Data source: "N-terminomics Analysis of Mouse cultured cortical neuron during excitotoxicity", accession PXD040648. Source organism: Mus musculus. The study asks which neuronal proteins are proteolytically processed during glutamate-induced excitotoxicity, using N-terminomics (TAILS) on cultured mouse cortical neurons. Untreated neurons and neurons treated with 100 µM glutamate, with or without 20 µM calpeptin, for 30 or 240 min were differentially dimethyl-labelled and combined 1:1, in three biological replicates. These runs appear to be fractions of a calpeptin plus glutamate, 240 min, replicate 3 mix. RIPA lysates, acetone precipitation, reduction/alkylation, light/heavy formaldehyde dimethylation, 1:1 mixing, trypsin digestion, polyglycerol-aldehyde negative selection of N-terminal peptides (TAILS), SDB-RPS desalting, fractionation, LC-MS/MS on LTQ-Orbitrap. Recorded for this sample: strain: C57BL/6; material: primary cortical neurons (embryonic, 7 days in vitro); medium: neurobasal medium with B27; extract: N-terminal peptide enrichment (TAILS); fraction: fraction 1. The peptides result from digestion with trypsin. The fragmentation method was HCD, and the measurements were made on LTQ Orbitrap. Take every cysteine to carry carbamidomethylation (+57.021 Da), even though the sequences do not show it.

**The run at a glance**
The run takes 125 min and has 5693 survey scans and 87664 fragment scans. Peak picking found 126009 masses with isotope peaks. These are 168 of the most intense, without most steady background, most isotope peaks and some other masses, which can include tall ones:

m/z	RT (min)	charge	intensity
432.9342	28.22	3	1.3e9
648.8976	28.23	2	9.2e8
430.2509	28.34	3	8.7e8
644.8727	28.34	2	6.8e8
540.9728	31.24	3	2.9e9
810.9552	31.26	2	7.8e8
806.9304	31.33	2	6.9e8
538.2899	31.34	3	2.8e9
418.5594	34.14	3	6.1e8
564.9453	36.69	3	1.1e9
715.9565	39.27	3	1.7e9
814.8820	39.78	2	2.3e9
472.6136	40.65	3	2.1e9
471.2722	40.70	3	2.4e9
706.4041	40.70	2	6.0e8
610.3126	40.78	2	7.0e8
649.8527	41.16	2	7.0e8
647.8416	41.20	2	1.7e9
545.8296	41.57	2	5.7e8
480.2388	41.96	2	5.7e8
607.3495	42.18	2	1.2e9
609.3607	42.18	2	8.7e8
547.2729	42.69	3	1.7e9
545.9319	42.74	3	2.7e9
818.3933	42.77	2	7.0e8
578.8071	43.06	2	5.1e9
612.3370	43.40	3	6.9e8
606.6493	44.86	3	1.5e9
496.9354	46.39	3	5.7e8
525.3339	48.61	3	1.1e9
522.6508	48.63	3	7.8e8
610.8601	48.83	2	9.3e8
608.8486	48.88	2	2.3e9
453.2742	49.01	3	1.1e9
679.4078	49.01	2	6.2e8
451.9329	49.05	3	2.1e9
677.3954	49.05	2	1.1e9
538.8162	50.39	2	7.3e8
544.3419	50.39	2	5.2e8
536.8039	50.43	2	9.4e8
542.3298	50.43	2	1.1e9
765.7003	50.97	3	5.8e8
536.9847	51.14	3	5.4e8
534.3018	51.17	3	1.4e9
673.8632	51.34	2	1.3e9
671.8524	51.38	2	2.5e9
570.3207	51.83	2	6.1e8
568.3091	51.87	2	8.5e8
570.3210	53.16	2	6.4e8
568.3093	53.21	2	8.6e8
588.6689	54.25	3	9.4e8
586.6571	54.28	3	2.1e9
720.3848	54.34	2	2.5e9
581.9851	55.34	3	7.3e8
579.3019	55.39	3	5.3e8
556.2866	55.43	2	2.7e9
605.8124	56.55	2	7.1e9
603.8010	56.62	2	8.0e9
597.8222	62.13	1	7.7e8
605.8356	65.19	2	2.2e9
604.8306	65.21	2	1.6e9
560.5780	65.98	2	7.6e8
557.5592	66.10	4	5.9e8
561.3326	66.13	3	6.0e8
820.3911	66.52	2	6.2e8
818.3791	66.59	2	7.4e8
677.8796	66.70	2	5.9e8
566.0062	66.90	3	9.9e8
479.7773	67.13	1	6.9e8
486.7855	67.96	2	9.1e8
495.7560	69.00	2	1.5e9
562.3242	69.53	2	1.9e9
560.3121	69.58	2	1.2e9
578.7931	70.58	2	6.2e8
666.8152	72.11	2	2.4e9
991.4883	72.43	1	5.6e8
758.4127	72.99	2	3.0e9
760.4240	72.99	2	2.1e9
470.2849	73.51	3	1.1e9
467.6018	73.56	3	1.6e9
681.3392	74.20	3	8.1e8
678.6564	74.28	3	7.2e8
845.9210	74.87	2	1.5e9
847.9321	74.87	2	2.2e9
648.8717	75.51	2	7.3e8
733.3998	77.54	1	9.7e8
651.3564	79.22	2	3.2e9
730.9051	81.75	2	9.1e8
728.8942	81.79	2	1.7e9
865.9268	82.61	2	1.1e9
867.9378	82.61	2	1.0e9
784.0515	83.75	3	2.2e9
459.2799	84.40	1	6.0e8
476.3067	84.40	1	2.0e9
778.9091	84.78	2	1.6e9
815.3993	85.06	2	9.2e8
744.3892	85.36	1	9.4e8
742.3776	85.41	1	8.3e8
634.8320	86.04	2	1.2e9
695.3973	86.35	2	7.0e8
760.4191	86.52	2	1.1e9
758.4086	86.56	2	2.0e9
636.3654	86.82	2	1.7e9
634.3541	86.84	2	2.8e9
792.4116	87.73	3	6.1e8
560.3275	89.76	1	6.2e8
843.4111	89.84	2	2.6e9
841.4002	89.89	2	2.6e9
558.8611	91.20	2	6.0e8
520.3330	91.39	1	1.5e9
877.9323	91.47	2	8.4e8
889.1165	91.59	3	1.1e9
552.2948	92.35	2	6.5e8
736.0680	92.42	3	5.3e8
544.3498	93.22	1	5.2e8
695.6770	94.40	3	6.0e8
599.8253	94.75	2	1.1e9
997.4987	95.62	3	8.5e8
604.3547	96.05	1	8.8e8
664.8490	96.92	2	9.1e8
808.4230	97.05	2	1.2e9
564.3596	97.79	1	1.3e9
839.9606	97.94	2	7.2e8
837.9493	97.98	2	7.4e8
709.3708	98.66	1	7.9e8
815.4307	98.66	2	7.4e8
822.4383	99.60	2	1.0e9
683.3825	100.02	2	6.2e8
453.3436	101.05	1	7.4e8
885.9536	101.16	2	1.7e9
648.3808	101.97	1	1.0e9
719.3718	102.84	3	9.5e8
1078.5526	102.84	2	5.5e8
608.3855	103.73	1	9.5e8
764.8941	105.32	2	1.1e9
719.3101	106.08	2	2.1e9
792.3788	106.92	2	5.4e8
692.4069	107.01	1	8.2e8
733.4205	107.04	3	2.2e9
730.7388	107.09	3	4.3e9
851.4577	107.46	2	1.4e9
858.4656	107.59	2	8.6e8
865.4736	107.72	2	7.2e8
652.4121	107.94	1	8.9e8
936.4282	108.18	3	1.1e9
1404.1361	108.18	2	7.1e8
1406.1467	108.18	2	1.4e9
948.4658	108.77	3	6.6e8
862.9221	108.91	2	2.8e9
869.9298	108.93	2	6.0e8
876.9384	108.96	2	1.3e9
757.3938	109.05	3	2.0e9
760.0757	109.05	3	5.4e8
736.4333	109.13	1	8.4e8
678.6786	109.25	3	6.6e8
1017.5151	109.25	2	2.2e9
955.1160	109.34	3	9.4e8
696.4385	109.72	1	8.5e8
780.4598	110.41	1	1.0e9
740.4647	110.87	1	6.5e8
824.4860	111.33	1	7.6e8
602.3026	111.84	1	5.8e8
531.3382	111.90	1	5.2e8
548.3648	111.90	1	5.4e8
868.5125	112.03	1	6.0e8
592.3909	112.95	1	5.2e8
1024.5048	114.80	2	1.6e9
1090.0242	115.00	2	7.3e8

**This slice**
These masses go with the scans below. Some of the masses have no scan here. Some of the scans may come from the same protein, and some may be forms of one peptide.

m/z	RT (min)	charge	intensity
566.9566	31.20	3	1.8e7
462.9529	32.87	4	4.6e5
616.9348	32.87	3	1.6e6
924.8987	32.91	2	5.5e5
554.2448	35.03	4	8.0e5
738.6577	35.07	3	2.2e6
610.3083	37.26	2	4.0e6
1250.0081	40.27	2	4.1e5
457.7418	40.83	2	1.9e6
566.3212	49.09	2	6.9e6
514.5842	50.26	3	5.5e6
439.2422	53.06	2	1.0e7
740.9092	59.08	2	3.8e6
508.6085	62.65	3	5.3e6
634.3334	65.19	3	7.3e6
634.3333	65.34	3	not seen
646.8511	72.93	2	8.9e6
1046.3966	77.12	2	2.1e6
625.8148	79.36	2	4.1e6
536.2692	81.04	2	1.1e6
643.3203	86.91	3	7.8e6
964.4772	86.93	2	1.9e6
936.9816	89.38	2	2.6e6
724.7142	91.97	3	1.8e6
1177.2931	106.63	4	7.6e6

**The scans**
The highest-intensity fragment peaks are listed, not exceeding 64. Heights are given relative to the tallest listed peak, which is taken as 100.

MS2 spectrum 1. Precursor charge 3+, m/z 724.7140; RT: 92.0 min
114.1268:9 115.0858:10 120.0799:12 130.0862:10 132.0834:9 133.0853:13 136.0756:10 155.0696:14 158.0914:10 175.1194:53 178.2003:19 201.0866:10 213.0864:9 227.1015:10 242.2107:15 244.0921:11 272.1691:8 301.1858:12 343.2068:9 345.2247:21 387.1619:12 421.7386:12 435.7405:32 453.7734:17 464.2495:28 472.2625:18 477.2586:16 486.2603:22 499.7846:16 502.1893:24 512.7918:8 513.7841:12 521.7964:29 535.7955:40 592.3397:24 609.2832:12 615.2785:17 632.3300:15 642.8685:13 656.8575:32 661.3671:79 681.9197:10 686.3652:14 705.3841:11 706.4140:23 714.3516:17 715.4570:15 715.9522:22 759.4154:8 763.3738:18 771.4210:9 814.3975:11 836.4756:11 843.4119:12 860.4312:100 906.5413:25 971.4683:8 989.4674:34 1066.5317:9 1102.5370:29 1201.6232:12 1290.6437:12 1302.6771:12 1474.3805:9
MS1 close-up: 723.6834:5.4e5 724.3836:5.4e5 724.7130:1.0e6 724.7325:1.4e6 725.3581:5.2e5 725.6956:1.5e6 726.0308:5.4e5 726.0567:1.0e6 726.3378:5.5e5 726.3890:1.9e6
Top candidate: DRDDIVK[Dimethyl]TVIEPMASEGLR
P(correct): 0.90
Interpreted peaks: 158.0914 -> y1-NH3; 175.1194 -> y1; 227.1015 -> EP internal; 345.2247 -> y3; 387.1619 -> b3; 435.7405 -> b7^2+; 477.2586 -> b8-H2O^2+; 486.2603 -> b8^2+; 502.1893 -> b4; 535.7955 -> b9^2+; 592.3397 -> b10^2+; 615.2785 -> b5; 632.3300 -> y6; 656.8575 -> b11^2+; 705.3841 -> b12^2+; 714.3516 -> b6; 763.3738 -> y7; 843.4119 -> y8-NH3; 860.4312 -> y8; 971.4683 -> y9-H2O; 989.4674 -> y9; 1102.5370 -> y10; 1201.6232 -> y11; 1302.6771 -> y12

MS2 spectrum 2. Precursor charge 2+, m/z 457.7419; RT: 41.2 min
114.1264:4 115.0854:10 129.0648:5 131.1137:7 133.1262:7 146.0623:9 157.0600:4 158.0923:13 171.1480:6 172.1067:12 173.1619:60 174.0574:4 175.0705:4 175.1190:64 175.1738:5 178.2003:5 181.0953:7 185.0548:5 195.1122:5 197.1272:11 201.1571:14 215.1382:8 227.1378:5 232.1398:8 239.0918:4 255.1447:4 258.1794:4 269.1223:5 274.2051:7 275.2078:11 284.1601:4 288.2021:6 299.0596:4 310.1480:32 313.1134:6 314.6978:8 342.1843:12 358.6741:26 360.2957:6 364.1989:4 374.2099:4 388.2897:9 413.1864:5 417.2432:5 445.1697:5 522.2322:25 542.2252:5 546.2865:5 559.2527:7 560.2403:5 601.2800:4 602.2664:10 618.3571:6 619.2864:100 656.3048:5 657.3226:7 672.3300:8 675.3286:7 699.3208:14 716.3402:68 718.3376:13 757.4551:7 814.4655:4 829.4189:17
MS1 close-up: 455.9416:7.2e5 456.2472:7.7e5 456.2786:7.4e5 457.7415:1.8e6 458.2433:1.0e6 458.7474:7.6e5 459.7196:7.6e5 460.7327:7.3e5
Top candidate: [Dimethyl]-GLPPSMER
P(correct): 0.90
Interpreted peaks: 158.0923 -> y1-NH3; 171.1480 -> a2; 175.1190 -> y1; 195.1122 -> PP internal; 310.1480 -> y5^2+; 358.6741 -> y6^2+; 413.1864 -> PPSM internal; 522.2322 -> y4; 542.2252 -> PPSME internal; 601.2800 -> y5-H2O; 602.2664 -> y5-NH3; 619.2864 -> y5; 716.3402 -> y6; 829.4189 -> y7

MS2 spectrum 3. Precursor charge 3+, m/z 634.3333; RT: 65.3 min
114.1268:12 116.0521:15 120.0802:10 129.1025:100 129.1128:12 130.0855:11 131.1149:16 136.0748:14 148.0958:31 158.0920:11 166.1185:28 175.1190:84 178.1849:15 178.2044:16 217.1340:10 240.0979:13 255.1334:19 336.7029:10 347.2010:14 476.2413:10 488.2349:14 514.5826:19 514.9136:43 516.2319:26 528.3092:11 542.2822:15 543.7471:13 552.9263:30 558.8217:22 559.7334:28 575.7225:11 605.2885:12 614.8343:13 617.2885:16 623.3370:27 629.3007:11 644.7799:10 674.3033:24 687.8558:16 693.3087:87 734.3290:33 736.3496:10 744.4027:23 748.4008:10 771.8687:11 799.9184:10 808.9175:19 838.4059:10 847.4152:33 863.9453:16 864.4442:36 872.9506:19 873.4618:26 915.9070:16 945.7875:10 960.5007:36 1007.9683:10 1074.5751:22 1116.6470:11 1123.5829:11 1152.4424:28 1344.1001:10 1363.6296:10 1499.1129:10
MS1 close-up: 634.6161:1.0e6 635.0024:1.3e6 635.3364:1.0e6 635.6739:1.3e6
Top candidate: [Dimethyl]-QQEIEEK[Dimethyl]LIEEETAR
P(correct): 0.90
Interpreted peaks: 129.1025 -> a1; 129.1128 -> immonium R; 158.0920 -> y1-NH3; 175.1190 -> y1; 347.2010 -> y3; 476.2413 -> y4; 558.8217 -> y9^2+; 605.2885 -> y5; 614.8343 -> y10-NH3^2+; 623.3370 -> y10^2+; 687.8558 -> y11^2+; 734.3290 -> y6; 744.4027 -> y12^2+; 799.9184 -> y13-H2O^2+; 808.9175 -> y13^2+; 847.4152 -> y7; 863.9453 -> b14^2+; 864.4442 -> y14-NH3^2+; 872.9506 -> y14^2+; 960.5007 -> y8

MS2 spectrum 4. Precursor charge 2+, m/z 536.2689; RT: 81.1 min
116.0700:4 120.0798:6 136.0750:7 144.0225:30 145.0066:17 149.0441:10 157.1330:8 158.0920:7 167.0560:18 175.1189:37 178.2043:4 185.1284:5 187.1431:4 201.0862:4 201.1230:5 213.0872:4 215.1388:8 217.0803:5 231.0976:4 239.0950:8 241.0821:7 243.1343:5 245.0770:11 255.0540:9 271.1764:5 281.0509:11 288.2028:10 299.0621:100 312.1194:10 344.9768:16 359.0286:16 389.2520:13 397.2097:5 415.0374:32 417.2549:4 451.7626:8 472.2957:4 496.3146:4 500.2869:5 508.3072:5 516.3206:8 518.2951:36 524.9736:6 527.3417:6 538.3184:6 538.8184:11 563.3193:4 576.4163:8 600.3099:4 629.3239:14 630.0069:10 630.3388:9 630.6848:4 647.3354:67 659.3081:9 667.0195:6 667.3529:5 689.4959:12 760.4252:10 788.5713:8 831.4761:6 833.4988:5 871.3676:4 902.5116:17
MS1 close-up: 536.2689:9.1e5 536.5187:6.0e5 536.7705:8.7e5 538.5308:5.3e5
Top candidate: [Gln->pyro-Glu]-QEALEETLR
P(correct): 0.99
Interpreted peaks: 158.0920 -> y1-NH3; 175.1189 -> y1; 213.0872 -> a2; 241.0821 -> b2; 271.1764 -> y2-NH3; 288.2028 -> y2; 312.1194 -> b3; 389.2520 -> y3; 500.2869 -> y4-H2O; 518.2951 -> y4; 629.3239 -> y5-H2O; 647.3354 -> y5; 760.4252 -> y6

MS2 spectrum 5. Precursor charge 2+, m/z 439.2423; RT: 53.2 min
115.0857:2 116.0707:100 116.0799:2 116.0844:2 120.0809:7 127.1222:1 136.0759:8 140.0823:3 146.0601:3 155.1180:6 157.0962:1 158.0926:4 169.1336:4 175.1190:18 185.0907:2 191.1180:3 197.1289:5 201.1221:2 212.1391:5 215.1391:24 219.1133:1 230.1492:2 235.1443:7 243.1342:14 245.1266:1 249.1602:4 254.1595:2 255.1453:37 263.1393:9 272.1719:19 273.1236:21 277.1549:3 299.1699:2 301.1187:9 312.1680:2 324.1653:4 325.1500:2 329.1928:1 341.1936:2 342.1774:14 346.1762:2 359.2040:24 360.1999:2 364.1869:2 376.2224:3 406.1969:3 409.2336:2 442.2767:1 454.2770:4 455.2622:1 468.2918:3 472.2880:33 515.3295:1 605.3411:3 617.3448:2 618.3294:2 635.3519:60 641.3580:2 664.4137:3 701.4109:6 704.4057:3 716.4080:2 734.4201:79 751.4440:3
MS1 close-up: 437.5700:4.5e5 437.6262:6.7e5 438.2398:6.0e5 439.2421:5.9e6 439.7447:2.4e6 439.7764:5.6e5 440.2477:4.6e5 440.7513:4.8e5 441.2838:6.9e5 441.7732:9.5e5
Top candidate: [Dimethyl]-DVYLSPR
P(correct): 0.90
Interpreted peaks: 116.0707 -> a1; 136.0759 -> immonium Y; 157.0962 -> SP-CO internal; 158.0926 -> y1-NH3; 175.1190 -> y1; 185.0907 -> SP internal; 201.1221 -> LS internal; 215.1391 -> a2; 235.1443 -> VY-CO internal; 243.1342 -> b2; 249.1602 -> YL-CO internal; 254.1595 -> y2-H2O; 255.1453 -> y2-NH3; 263.1393 -> VY internal; 272.1719 -> y2; 277.1549 -> YL internal; 341.1936 -> y3-H2O; 342.1774 -> y3-NH3; 346.1762 -> YLS-H2O internal; 359.2040 -> y3; 364.1869 -> YLS internal; 376.2224 -> VYL internal; 406.1969 -> b3; 454.2770 -> y4-H2O; 455.2622 -> y4-NH3; 472.2880 -> y4; 617.3448 -> y5-H2O; 618.3294 -> y5-NH3; 635.3519 -> y5; 716.4080 -> y6-H2O; 734.4201 -> y6

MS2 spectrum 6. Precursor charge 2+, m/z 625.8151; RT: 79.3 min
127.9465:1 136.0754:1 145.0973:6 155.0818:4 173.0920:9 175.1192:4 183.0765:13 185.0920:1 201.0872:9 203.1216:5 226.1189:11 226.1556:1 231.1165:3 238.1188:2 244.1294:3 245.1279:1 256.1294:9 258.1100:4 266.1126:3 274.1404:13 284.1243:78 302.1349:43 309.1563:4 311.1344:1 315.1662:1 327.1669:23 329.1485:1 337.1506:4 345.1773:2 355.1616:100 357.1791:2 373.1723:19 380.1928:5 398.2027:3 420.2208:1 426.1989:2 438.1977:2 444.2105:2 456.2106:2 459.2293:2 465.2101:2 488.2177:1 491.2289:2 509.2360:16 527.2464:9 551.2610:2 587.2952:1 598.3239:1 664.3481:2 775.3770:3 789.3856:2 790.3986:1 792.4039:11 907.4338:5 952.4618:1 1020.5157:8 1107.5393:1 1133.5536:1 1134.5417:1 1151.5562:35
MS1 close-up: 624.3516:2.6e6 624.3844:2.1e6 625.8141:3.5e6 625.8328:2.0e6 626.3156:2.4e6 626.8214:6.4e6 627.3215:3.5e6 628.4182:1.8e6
Top candidate: [Dimethyl]-AMLDQLMGTSR
P(correct): 0.90
Interpreted peaks: 175.1192 -> y1; 203.1216 -> a2; 231.1165 -> b2; 245.1279 -> y2-NH3; 420.2208 -> y4; 459.2293 -> b4; 551.2610 -> y5; 664.3481 -> y6; 775.3770 -> y7-NH3; 792.4039 -> y7; 907.4338 -> y8; 1020.5157 -> y9; 1133.5536 -> y10-H2O; 1151.5562 -> y10

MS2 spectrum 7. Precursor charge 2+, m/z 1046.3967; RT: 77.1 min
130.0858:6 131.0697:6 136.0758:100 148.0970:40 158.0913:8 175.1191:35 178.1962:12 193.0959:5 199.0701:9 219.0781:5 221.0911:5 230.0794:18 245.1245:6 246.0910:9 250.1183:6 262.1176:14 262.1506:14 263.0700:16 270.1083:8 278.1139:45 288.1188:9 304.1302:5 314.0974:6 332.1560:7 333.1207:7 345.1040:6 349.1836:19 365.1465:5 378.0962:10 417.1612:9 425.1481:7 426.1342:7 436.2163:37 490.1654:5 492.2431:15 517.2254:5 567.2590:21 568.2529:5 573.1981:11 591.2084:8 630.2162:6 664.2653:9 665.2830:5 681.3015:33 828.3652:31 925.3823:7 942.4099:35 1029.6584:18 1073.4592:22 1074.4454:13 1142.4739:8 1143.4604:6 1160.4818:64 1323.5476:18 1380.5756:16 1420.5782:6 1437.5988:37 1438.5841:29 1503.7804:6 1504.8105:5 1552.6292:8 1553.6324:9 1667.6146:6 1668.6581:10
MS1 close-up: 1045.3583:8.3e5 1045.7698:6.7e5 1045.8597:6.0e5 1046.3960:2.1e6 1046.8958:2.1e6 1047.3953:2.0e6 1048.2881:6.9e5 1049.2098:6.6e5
Top candidate: GGYM[Oxidation]DDGGYSMNFNMSSSR
P(correct): 0.99
Interpreted peaks: 136.0758 -> immonium Y; 158.0913 -> y1-NH3; 175.1191 -> y1; 193.0959 -> GY-CO internal; 219.0781 -> SM internal; 221.0911 -> GY internal; 230.0794 -> DGG internal; 245.1245 -> y2-NH3; 246.0910 -> MN internal; 250.1183 -> a3; 262.1176 -> NF internal; 262.1506 -> y2; 263.0700 -> M[Oxidation]D internal; 278.1139 -> b3; 332.1560 -> y3-NH3; 333.1207 -> SMN internal; 345.1040 -> DDGG internal; 349.1836 -> y3; 365.1465 -> GGYS internal; 378.0962 -> M[Oxidation]DD internal; 425.1481 -> b4; 426.1342 -> YM[Oxidation]D internal; 436.2163 -> y4; 567.2590 -> y5; 591.2084 -> b6-CH4SO; 664.2653 -> y6-NH3; 681.3015 -> y6; 828.3652 -> y7; 925.3823 -> y8-NH3; 942.4099 -> y8; 1073.4592 -> y9; 1142.4739 -> y10-H2O; 1143.4604 -> y10-NH3; 1160.4818 -> y10; 1323.5476 -> y11; 1380.5756 -> y12; 1420.5782 -> y13-NH3; 1437.5988 -> y13; 1552.6292 -> y14; 1553.6324 -> y14 M+1; 1667.6146 -> y15

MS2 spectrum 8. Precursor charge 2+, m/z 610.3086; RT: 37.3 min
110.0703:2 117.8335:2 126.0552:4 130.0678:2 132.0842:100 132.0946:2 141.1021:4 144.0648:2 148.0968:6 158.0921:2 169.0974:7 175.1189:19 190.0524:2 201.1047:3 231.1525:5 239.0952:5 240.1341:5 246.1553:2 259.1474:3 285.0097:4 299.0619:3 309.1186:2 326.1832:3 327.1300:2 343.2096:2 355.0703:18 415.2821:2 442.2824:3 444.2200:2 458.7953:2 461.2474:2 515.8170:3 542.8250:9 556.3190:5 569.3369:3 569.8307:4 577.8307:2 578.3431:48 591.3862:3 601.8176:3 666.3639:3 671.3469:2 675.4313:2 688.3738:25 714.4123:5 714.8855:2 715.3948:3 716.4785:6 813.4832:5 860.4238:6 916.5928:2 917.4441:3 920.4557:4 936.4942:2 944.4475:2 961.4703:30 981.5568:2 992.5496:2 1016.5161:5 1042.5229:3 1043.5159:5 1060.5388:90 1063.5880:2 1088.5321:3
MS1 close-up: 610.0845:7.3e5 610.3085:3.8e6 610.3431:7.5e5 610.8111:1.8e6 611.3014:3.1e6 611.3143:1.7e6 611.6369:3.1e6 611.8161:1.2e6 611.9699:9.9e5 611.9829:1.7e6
Top candidate: [Dimethyl]-MVTGDNINTAR
P(correct): 0.90
Interpreted peaks: 132.0842 -> a1; 158.0921 -> y1-NH3; 175.1189 -> y1; 231.1525 -> a2; 246.1553 -> y2; 259.1474 -> b2; 444.2200 -> y4-NH3; 461.2474 -> y4; 556.3190 -> y5-H2O; 671.3469 -> y6-NH3; 688.3738 -> y6; 860.4238 -> y8; 944.4475 -> y9-NH3; 961.4703 -> y9; 1042.5229 -> y10-H2O; 1043.5159 -> y10-NH3; 1060.5388 -> y10

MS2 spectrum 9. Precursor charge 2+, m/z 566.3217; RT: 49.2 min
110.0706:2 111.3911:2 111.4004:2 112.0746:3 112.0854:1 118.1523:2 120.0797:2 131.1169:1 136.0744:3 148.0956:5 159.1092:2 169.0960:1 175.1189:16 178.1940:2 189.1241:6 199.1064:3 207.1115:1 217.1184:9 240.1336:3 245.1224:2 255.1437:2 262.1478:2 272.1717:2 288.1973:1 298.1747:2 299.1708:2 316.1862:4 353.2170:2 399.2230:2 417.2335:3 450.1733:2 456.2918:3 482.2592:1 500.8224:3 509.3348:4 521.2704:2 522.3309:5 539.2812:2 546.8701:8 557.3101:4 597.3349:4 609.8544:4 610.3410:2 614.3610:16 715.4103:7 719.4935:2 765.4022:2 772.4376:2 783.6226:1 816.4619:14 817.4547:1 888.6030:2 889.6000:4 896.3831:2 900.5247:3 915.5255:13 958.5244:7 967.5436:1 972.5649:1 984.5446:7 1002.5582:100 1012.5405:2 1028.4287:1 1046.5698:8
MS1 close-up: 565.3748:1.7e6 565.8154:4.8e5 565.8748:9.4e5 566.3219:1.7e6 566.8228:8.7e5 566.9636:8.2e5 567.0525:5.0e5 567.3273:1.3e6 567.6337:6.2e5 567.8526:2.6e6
Top candidate: [Dimethyl]-TSVTTPAALSR
P(correct): 0.90
Interpreted peaks: 112.0854 -> immonium R-NH3; 169.0960 -> PA internal; 175.1189 -> y1; 189.1241 -> a2; 199.1064 -> b2-H2O; 217.1184 -> b2; 240.1336 -> PAA internal; 245.1224 -> y2-NH3; 262.1478 -> y2; 298.1747 -> b3-H2O; 299.1708 -> y6-NH3^2+; 316.1862 -> b3; 353.2170 -> PAAL internal; 399.2230 -> b4-H2O; 417.2335 -> b4; 614.3610 -> y6; 715.4103 -> y7; 816.4619 -> y8; 915.5255 -> y9; 984.5446 -> y10-H2O; 1002.5582 -> y10

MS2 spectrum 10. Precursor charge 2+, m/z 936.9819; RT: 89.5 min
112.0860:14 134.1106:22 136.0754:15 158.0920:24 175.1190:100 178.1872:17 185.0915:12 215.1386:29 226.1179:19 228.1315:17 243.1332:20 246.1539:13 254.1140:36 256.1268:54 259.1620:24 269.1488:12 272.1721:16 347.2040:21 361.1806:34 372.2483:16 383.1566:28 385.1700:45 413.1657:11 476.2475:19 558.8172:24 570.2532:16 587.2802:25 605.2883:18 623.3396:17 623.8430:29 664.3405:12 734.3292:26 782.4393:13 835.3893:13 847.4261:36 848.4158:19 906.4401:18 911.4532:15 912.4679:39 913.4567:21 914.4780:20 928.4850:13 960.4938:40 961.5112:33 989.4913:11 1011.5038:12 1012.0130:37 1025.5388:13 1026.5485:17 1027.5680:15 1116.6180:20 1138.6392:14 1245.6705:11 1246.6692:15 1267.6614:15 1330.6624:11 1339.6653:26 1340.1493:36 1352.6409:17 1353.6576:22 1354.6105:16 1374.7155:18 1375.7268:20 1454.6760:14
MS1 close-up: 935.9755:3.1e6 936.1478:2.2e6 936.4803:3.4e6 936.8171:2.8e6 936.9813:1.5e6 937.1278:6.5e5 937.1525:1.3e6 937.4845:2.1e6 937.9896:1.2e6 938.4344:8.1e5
Compared with scan 3, the neutral mass is about 28.03 Da lighter. Shared peaks include scan 3's y3, y4, y5, y6, y7, y8, y9^2+ and y10^2+.
Top candidate: QQEIEEK[Dimethyl]LIEEETAR
P(correct): 0.90
Interpreted peaks: 112.0860 -> immonium R-NH3; 158.0920 -> y1-NH3; 175.1190 -> y1; 246.1539 -> y2; 347.2040 -> y3; 476.2475 -> y4; 558.8172 -> y9^2+; 587.2802 -> y5-H2O; 605.2883 -> y5; 623.3396 -> y10^2+; 734.3292 -> y6; 847.4261 -> y7; 913.4567 -> b7; 960.4938 -> y8; 1026.5485 -> b8; 1116.6180 -> y9; 1245.6705 -> y10; 1246.6692 -> y10 M+1; 1374.7155 -> y11; 1375.7268 -> y11 M+1

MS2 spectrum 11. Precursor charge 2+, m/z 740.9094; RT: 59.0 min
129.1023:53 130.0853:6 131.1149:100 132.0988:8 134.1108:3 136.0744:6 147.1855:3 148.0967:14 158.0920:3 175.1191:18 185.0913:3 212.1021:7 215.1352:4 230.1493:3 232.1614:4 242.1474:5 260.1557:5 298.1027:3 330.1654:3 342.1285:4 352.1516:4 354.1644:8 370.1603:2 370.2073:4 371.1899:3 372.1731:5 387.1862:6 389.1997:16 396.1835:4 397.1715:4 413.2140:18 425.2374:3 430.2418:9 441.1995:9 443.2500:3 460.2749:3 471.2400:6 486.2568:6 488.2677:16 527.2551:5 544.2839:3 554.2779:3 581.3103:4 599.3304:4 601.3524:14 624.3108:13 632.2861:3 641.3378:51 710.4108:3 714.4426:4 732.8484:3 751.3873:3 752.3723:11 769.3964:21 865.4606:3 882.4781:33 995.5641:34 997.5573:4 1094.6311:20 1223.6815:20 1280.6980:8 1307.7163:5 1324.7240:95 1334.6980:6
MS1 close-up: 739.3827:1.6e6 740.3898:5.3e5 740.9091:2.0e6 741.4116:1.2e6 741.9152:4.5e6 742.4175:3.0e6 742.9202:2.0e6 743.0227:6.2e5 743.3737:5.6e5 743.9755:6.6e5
Top candidate: [Dimethyl]-QTEVLLQPNPSAR
P(correct): 0.90
Interpreted peaks: 129.1023 -> a1; 158.0920 -> y1-NH3; 175.1191 -> y1; 185.0913 -> PS internal; 212.1021 -> PN internal; 230.1493 -> a2; 330.1654 -> TEV internal; 370.1603 -> b3-NH3; 387.1862 -> b3; 413.2140 -> y4-NH3; 430.2418 -> y4; 443.2500 -> TEVL internal; 486.2568 -> b4; 527.2551 -> y5-NH3; 544.2839 -> y5; 624.3108 -> y6-NH3; 641.3378 -> y6; 751.3873 -> y7-H2O; 752.3723 -> y7-NH3; 769.3964 -> y7; 865.4606 -> y8-NH3; 882.4781 -> y8; 995.5641 -> y9; 1094.6311 -> y10; 1223.6815 -> y11; 1324.7240 -> y12

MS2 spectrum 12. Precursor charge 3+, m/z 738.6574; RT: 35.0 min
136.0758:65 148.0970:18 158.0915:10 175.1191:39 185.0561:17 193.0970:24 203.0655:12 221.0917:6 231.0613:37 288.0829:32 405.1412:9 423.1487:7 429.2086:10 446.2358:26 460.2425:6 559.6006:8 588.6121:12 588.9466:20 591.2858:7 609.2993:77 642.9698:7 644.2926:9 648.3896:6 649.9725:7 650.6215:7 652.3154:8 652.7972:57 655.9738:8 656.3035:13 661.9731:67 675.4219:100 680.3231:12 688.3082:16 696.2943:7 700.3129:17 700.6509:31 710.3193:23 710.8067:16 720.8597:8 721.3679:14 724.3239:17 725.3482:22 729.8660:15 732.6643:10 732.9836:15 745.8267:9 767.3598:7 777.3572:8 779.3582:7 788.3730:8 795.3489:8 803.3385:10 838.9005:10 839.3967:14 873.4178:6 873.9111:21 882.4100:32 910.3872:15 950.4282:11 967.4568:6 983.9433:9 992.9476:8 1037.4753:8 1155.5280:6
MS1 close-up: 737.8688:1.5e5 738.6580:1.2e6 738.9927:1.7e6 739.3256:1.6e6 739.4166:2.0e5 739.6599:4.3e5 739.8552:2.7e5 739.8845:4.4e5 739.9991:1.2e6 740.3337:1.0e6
Top candidate: DDGYSTK[Dimethyl]DSYSSRDYPSSR
P(correct): 0.90
Interpreted peaks: 136.0758 -> immonium Y; 158.0915 -> y1-NH3; 175.1191 -> y1; 193.0970 -> GY-CO internal; 203.0655 -> a2; 221.0917 -> GY internal; 231.0613 -> b2; 288.0829 -> b3; 423.1487 -> DGYS internal; 429.2086 -> y4-NH3; 446.2358 -> y4; 460.2425 -> STK[Dimethyl]D internal; 591.2858 -> y5-H2O; 609.2993 -> y5; 642.9698 -> y16^3+; 644.2926 -> y11-NH3^2+; 652.7972 -> y11^2+; 661.9731 -> y17^3+; 700.3129 -> y18^3+; 700.6509 -> y18^3+ M+1; 710.3193 -> y12^2+; 724.3239 -> y6; 732.6643 -> prec-H2O^3+; 732.9836 -> prec-NH3^3+; 745.8267 -> b13^2+; 767.3598 -> a7; 779.3582 -> y13-H2O^2+; 788.3730 -> y13^2+; 795.3489 -> b7; 803.3385 -> b14^2+; 838.9005 -> y14^2+; 839.3967 -> y14^2+ M+1; 873.4178 -> y15-H2O^2+; 873.9111 -> y15-NH3^2+; 882.4100 -> y15^2+; 910.3872 -> b8; 950.4282 -> y8-NH3; 967.4568 -> y8; 983.9433 -> y17-NH3^2+; 1037.4753 -> y9-NH3

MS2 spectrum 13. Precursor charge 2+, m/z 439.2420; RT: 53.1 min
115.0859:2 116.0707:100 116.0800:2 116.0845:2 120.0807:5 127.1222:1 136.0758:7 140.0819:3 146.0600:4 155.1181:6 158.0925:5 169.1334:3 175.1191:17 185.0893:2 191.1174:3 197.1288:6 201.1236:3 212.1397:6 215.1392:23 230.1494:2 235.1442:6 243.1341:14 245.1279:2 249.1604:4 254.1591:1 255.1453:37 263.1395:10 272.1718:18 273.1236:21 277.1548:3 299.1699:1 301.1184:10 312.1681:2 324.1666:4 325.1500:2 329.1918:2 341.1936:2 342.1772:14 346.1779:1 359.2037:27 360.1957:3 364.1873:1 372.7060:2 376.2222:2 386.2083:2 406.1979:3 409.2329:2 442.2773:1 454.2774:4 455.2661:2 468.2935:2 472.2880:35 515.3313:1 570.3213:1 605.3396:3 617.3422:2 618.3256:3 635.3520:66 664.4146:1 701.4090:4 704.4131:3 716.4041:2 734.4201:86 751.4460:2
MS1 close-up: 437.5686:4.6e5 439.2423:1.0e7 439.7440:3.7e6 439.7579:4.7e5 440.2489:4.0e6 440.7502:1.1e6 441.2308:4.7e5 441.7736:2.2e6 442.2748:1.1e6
The same precursor as scan 5 and at about the same time. Shared peaks include scan 5's b2, b3, y1, y2, y3, y4, y5 and y6.
Top candidate: [Dimethyl]-DVYLSPR
P(correct): 0.90
Interpreted peaks: 116.0707 -> a1; 136.0758 -> immonium Y; 158.0925 -> y1-NH3; 175.1191 -> y1; 201.1236 -> LS internal; 215.1392 -> a2; 235.1442 -> VY-CO internal; 243.1341 -> b2; 249.1604 -> YL-CO internal; 254.1591 -> y2-H2O; 255.1453 -> y2-NH3; 263.1395 -> VY internal; 272.1718 -> y2; 277.1548 -> YL internal; 341.1936 -> y3-H2O; 342.1772 -> y3-NH3; 346.1779 -> YLS-H2O internal; 359.2037 -> y3; 364.1873 -> YLS internal; 376.2222 -> VYL internal; 406.1979 -> b3; 454.2774 -> y4-H2O; 455.2661 -> y4-NH3; 472.2880 -> y4; 617.3422 -> y5-H2O; 618.3256 -> y5-NH3; 635.3520 -> y5; 716.4041 -> y6-H2O; 734.4201 -> y6

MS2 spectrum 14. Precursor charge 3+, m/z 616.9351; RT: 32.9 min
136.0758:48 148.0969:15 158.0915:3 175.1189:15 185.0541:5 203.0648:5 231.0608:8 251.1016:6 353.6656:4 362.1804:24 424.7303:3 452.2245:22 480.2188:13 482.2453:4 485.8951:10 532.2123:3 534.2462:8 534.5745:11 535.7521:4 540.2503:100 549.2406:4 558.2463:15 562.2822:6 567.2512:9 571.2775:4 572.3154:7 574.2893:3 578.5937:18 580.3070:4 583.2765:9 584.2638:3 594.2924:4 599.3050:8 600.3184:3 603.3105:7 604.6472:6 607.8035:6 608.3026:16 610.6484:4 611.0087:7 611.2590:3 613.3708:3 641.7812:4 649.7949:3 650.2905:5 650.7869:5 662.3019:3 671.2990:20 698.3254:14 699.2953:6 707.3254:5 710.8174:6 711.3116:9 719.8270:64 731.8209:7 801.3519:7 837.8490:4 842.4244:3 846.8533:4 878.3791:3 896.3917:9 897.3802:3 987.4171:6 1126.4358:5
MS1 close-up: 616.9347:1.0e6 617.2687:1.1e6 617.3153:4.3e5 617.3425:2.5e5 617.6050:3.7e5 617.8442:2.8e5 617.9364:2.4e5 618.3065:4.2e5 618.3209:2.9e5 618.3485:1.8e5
Top candidate: DDYPSRGYGDRDGYGR
P(correct): 0.90
Interpreted peaks: 136.0758 -> immonium Y; 158.0915 -> y1-NH3; 175.1189 -> y1; 203.0648 -> a2; 231.0608 -> b2; 353.6656 -> y6-NH3^2+; 362.1804 -> y6^2+; 452.2245 -> y4; 485.8951 -> y13^3+; 540.2503 -> y14^3+; 549.2406 -> y5-H2O; 558.2463 -> y10^2+; 567.2512 -> y5; 578.5937 -> y15^3+; 611.2590 -> prec-NH3^3+; 641.7812 -> b11^2+; 671.2990 -> y12-NH3^2+; 699.2953 -> b12^2+; 719.8270 -> y13-NH3^2+; 801.3519 -> y14-NH3^2+; 837.8490 -> b15^2+; 878.3791 -> y8-NH3; 1126.4358 -> b10

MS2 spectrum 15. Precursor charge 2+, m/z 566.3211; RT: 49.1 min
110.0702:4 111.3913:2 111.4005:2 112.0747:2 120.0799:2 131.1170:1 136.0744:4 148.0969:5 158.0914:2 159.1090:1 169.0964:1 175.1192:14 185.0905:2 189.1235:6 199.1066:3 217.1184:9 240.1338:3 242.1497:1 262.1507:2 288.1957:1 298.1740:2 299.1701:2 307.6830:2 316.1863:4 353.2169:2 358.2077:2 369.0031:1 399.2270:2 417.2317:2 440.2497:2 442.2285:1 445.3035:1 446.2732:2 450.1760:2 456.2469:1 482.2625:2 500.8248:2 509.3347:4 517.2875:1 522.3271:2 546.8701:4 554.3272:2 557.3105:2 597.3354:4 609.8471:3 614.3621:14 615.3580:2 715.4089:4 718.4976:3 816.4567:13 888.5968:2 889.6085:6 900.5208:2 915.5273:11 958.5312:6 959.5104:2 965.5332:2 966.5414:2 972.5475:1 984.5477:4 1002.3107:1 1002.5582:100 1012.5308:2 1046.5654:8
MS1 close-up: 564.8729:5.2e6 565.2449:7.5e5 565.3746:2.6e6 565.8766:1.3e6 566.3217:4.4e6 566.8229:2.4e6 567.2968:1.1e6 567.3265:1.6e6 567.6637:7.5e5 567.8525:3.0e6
Same precursor as scan 9 and at about the same time. Recurring here: that scan's b4, y1, y2, y6, y7, y8, y9 and y10.
Top candidate: [Dimethyl]-TSVTTPAALSR
P(correct): 0.90
Interpreted peaks: 158.0914 -> y1-NH3; 169.0964 -> PA internal; 175.1192 -> y1; 189.1235 -> a2; 199.1066 -> b2-H2O; 217.1184 -> b2; 240.1338 -> PAA internal; 262.1507 -> y2; 298.1740 -> b3-H2O; 299.1701 -> y6-NH3^2+; 307.6830 -> y6^2+; 316.1863 -> b3; 353.2169 -> PAAL internal; 358.2077 -> y7^2+; 399.2270 -> b4-H2O; 417.2317 -> b4; 440.2497 -> PAALS internal; 446.2732 -> y4; 557.3105 -> prec-H2O^2+; 614.3621 -> y6; 715.4089 -> y7; 816.4567 -> y8; 915.5273 -> y9; 984.5477 -> y10-H2O; 1002.5582 -> y10

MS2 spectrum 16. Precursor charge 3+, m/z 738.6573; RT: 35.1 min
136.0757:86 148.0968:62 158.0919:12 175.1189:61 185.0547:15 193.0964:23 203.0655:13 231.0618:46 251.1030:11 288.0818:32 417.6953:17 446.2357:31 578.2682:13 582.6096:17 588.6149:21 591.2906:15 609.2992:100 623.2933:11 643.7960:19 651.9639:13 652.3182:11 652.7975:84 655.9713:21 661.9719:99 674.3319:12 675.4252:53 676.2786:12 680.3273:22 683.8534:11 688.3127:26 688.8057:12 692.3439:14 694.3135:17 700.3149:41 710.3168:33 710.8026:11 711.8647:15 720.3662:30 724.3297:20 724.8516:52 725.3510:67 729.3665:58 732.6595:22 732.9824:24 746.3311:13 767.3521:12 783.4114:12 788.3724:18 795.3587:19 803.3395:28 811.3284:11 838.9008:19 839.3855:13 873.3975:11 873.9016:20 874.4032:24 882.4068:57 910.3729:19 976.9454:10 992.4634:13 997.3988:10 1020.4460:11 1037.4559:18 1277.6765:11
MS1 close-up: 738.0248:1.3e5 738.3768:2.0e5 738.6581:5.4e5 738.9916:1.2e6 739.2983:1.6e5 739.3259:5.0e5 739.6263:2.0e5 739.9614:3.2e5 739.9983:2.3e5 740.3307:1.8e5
The same precursor as scan 12 and at about the same time. Recurring here: that scan's y6, y11^2+, y12^2+, y13^2+, y14^2+, y15^2+, y17^3+ and y18^3+.
Top candidate: DDGYSTK[Dimethyl]DSYSSRDYPSSR
P(correct): 0.90
Interpreted peaks: 136.0757 -> immonium Y; 158.0919 -> y1-NH3; 175.1189 -> y1; 203.0655 -> a2; 231.0618 -> b2; 251.1030 -> YS internal; 288.0818 -> b3; 446.2357 -> y4; 591.2906 -> y5-H2O; 609.2992 -> y5; 643.7960 -> y11-H2O^2+; 652.7975 -> y11^2+; 661.9719 -> y17^3+; 700.3149 -> y18^3+; 710.3168 -> y12^2+; 724.3297 -> y6; 732.6595 -> prec-H2O^3+; 732.9824 -> prec-NH3^3+; 788.3724 -> y13^2+; 795.3587 -> b7; 803.3395 -> b14^2+; 838.9008 -> y14^2+; 873.3975 -> y15-H2O^2+; 873.9016 -> y15-NH3^2+; 874.4032 -> y15-NH3^2+ M+1; 882.4068 -> y15^2+; 910.3729 -> b8; 992.4634 -> y17^2+; 997.3988 -> b9; 1020.4460 -> b18^2+; 1037.4559 -> y9-NH3

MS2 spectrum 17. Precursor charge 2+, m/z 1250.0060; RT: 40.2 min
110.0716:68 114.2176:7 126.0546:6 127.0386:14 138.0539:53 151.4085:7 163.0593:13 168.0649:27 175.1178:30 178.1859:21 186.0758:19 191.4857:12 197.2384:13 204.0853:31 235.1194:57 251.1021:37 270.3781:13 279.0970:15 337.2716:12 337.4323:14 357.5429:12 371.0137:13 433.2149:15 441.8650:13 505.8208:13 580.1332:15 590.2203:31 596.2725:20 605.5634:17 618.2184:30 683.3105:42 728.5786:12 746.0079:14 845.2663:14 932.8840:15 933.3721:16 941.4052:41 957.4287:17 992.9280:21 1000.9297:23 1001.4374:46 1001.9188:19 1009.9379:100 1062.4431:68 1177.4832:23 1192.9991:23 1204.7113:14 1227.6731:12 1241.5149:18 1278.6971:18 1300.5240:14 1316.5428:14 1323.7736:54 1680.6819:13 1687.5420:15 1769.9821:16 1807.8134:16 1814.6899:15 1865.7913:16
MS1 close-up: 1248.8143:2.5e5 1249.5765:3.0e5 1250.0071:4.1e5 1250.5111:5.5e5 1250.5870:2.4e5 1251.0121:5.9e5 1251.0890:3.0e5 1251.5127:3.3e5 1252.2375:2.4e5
Top candidate: DYSDHPSGGSYRDSYESYGNSR
P(correct): 0.90
Interpreted peaks: 110.0716 -> immonium H; 175.1178 -> y1; 235.1194 -> HP internal; 251.1021 -> a2; 279.0970 -> b2; 433.2149 -> y4; 590.2203 -> a5; 596.2725 -> y5; 618.2184 -> b5; 683.3105 -> y6; 932.8840 -> y17-NH3^2+; 941.4052 -> y17^2+; 1000.9297 -> y18-H2O^2+; 1001.4374 -> y18-NH3^2+; 1009.9379 -> y18^2+; 1062.4431 -> y9; 1177.4832 -> y10; 1241.5149 -> prec-NH3^2+; 1316.5428 -> y11-NH3; 1680.6819 -> y15-NH3

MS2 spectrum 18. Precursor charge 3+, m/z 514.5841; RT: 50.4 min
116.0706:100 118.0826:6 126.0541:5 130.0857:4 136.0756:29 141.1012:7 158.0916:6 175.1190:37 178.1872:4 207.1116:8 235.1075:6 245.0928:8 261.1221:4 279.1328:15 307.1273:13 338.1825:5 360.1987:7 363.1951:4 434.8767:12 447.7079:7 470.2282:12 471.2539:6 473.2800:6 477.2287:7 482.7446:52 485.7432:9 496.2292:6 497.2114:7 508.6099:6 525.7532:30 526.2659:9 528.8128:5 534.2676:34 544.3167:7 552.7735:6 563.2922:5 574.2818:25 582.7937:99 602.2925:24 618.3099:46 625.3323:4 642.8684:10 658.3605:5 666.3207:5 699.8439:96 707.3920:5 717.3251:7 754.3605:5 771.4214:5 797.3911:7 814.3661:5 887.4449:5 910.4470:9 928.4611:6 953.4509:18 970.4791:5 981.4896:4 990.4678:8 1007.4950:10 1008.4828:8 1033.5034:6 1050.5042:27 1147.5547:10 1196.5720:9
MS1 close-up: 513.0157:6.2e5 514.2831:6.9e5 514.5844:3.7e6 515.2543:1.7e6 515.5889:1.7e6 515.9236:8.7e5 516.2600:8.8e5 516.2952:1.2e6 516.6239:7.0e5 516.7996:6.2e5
Top candidate: [Dimethyl]-DYAPPPRDYTYR
P(correct): 0.90
Interpreted peaks: 116.0706 -> a1; 136.0756 -> immonium Y; 158.0916 -> y1-NH3; 175.1190 -> y1; 207.1116 -> YA-CO internal; 235.1075 -> YA internal; 279.1328 -> a2; 307.1273 -> b2; 338.1825 -> y2; 477.2287 -> y7-NH3^2+; 485.7432 -> y7^2+; 525.7532 -> y8-NH3^2+; 534.2676 -> y8^2+; 563.2922 -> PPPRD internal; 574.2818 -> y9-NH3^2+; 582.7937 -> y9^2+; 602.2925 -> y4; 618.3099 -> y10^2+; 699.8439 -> y11^2+; 717.3251 -> y5; 953.4509 -> y7-NH3; 970.4791 -> y7; 1050.5042 -> y8-NH3; 1147.5547 -> y9-NH3

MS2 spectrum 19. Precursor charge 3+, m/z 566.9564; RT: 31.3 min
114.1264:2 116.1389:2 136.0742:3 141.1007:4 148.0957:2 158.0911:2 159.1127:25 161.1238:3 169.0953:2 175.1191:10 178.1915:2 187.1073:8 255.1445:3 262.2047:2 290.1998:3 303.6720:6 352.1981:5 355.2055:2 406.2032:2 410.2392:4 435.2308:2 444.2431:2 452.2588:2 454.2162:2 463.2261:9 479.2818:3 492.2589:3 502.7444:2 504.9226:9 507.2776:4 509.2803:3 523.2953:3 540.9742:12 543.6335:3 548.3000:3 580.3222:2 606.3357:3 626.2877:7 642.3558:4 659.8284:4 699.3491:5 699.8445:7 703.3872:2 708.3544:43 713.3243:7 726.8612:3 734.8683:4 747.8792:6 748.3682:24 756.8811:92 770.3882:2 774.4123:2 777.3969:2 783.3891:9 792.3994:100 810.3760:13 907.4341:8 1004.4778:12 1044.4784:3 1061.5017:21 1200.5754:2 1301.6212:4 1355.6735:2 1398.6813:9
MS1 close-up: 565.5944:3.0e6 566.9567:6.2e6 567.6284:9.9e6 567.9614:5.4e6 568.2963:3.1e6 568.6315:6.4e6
Top candidate: [Dimethyl]-SAPPTRGPPPSYGGSSR
P(correct): 0.90
Interpreted peaks: 136.0742 -> immonium Y; 158.0911 -> y1-NH3; 159.1127 -> a2; 169.0953 -> b2-H2O; 175.1191 -> y1; 187.1073 -> b2; 406.2032 -> y4; 452.2588 -> PPTR internal; 454.2162 -> y9^2+; 463.2261 -> y5; 502.7444 -> y10^2+; 504.9226 -> y15^3+; 509.2803 -> PPTRG internal; 606.3357 -> PPTRGP internal; 626.2877 -> y6; 659.8284 -> y13^2+; 699.3491 -> y14-H2O^2+; 699.8445 -> y14-NH3^2+; 708.3544 -> y14^2+; 713.3243 -> y7; 747.8792 -> y15-H2O^2+; 748.3682 -> y15-NH3^2+; 756.8811 -> y15^2+; 783.3891 -> y16-H2O^2+; 792.3994 -> y16^2+; 810.3760 -> y8; 907.4341 -> y9; 1004.4778 -> y10; 1044.4784 -> y11-NH3; 1061.5017 -> y11; 1200.5754 -> y12-NH3; 1301.6212 -> y13-NH3; 1398.6813 -> y14-NH3

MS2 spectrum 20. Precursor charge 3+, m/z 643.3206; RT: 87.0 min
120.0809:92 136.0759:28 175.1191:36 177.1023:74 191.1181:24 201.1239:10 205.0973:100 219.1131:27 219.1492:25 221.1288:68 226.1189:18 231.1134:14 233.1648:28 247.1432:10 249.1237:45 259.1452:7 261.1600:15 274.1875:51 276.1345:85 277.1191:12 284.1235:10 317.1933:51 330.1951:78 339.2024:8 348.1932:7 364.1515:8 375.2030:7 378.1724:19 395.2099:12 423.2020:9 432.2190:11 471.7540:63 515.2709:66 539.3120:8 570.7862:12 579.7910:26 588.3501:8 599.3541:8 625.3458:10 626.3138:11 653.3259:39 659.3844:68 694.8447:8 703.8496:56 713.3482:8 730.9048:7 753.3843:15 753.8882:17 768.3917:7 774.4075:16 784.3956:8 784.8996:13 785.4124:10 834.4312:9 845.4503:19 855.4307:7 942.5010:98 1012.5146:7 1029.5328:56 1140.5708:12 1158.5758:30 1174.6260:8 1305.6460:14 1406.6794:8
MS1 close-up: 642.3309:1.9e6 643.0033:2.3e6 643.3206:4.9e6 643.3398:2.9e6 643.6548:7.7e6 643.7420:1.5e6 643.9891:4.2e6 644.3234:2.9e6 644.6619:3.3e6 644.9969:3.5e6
Top candidate: GFAFVTFESPADAK[Dimethyl]DAAR
P(correct): 0.90
Interpreted peaks: 120.0809 -> immonium F; 175.1191 -> y1; 177.1023 -> a2; 191.1181 -> FA-CO internal; 201.1239 -> VT internal; 205.0973 -> b2; 219.1131 -> FA internal; 219.1492 -> FV-CO internal; 221.1288 -> TF-CO internal; 231.1134 -> TF-H2O internal; 247.1432 -> FV internal; 249.1237 -> TF internal; 276.1345 -> b3; 277.1191 -> FE internal; 284.1235 -> PAD internal; 317.1933 -> y3; 330.1951 -> y6^2+; 348.1932 -> FVT internal; 364.1515 -> FES internal; 395.2099 -> a4; 423.2020 -> b4; 432.2190 -> y4; 471.7540 -> y9^2+; 515.2709 -> y10^2+; 570.7862 -> y11-H2O^2+; 579.7910 -> y11^2+; 588.3501 -> y5; 626.3138 -> PADAK[Dimethyl]D internal; 653.3259 -> y12^2+; 659.3844 -> y6; 694.8447 -> y13-H2O^2+; 703.8496 -> y13^2+; 753.3843 -> y14^2+; 753.8882 -> y14^2+ M+1; 774.4075 -> y7; 845.4503 -> y8; 942.5010 -> y9; 1012.5146 -> y10-NH3; 1029.5328 -> y10; 1140.5708 -> y11-H2O; 1158.5758 -> y11; 1305.6460 -> y12; 1406.6794 -> y13

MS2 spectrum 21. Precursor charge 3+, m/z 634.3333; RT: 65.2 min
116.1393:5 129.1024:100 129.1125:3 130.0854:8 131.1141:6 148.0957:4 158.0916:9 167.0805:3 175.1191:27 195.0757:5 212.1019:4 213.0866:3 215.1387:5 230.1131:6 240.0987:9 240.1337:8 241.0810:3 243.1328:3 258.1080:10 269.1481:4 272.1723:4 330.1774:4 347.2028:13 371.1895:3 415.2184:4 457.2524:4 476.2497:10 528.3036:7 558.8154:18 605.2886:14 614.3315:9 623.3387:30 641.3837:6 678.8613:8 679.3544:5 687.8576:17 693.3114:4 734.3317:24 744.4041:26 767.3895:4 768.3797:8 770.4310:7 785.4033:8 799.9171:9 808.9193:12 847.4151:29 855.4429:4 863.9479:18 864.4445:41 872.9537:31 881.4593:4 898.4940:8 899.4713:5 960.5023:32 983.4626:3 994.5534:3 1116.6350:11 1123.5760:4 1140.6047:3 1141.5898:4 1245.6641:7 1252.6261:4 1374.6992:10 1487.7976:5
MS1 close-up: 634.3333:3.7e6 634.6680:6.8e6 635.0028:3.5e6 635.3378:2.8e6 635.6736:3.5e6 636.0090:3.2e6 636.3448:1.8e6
The same precursor as scan 3 and at about the same time. The peaks in common include scan 3's y7, y8, y9^2+, y10^2+, y11^2+, y12^2+, y13^2+ and y14^2+.
Top candidate: [Dimethyl]-QQEIEEK[Dimethyl]LIEEETAR
P(correct): 0.90
Interpreted peaks: 129.1024 -> a1; 129.1125 -> immonium R; 158.0916 -> y1-NH3; 175.1191 -> y1; 215.1387 -> EI-CO internal; 230.1131 -> y4-NH3^2+; 240.0987 -> QE-H2O internal; 243.1328 -> EI internal; 258.1080 -> QE internal; 330.1774 -> y3-NH3; 347.2028 -> y3; 371.1895 -> QEI internal; 415.2184 -> EEK[Dimethyl] internal; 476.2497 -> y4; 528.3036 -> IEEK[Dimethyl] internal; 558.8154 -> y9^2+; 605.2886 -> y5; 614.3315 -> y10-H2O^2+; 623.3387 -> y10^2+; 678.8613 -> y11-H2O^2+; 679.3544 -> y11-NH3^2+; 687.8576 -> y11^2+; 734.3317 -> y6; 744.4041 -> y12^2+; 799.9171 -> y13-H2O^2+; 808.9193 -> y13^2+; 847.4151 -> y7; 855.4429 -> b14-NH3^2+; 863.9479 -> b14^2+; 864.4445 -> y14-NH3^2+; 872.9537 -> y14^2+; 960.5023 -> y8; 1116.6350 -> y9; 1245.6641 -> y10; 1374.6992 -> y11; 1487.7976 -> y12

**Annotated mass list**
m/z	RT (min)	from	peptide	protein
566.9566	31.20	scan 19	[Dimethyl]-SAPPTRGPPPSYGGSSR	Rbmxl1 (or a close relative)
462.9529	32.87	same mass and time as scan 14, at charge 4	DDYPSRGYGDRDGYGR	Rbmxl1
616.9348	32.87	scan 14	DDYPSRGYGDRDGYGR	Rbmxl1
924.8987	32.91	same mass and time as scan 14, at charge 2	DDYPSRGYGDRDGYGR	Rbmxl1
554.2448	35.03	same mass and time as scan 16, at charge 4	DDGYSTK[Dimethyl]DSYSSRDYPSSR	Rbmxl1
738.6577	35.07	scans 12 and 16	DDGYSTK[Dimethyl]DSYSSRDYPSSR	Rbmxl1
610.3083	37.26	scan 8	[Dimethyl]-MVTGDNINTAR	Atp2b1 (or a close relative)
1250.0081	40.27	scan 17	DYSDHPSGGSYRDSYESYGNSR	Rbmxl1 (or a close relative)
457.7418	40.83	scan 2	[Dimethyl]-GLPPSMER	Rbmxl1 (or a close relative)
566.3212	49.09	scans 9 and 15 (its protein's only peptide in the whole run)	[Dimethyl]-TSVTTPAALSR	Tcof1 (rests on one peptide)
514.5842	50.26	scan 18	[Dimethyl]-DYAPPPRDYTYR	Rbmxl1 (or a close relative)
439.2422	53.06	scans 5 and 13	[Dimethyl]-DVYLSPR	Rbmxl1 (or a close relative)
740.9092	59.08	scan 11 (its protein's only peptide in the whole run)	[Dimethyl]-QTEVLLQPNPSAR	Sh3glb2 (rests on one peptide)
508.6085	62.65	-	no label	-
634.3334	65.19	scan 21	[Dimethyl]-QQEIEEK[Dimethyl]LIEEETAR	Arglu1
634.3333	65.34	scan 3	[Dimethyl]-QQEIEEK[Dimethyl]LIEEETAR	Arglu1
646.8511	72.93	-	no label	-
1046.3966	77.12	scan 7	GGYM[Oxidation]DDGGYSMNFNMSSSR	Rbmxl1
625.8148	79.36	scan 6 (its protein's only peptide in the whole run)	[Dimethyl]-AMLDQLMGTSR	Luc7l2 (rests on one peptide)
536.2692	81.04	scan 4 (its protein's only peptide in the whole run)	[Gln->pyro-Glu]-QEALEETLR	Frmd4a (rests on one peptide)
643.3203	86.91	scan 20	GFAFVTFESPADAK[Dimethyl]DAAR	Rbmxl1 (or a close relative)
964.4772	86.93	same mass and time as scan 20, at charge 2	GFAFVTFESPADAK[Dimethyl]DAAR	Rbmxl1 (or a close relative)
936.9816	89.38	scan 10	QQEIEEK[Dimethyl]LIEEETAR	Arglu1
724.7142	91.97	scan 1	DRDDIVK[Dimethyl]TVIEPMASEGLR	Atp2b1
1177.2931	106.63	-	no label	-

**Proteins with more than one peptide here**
- Scans 1 and 8: 2 peptides of Plasma membrane calcium-transporting ATPase 1 (Atp2b1, G5E829). These scans cover residues 628-646 and 706-716 of its 1220 residues. 1 of the peptides could also come from a close relative.
- Scans 2, 5, 7, 12, 13, 14, 16, 17, 18, 19 and 20: 9 peptides of RNA binding motif protein, X-linked-like-1 (Rbmxl1, Q91VM5). These scans cover residues 50-67, 123-141, 201-226, 230-241, 250-265, 268-306 and 345-352 of its 388 residues. 6 of the peptides could also come from a close relative.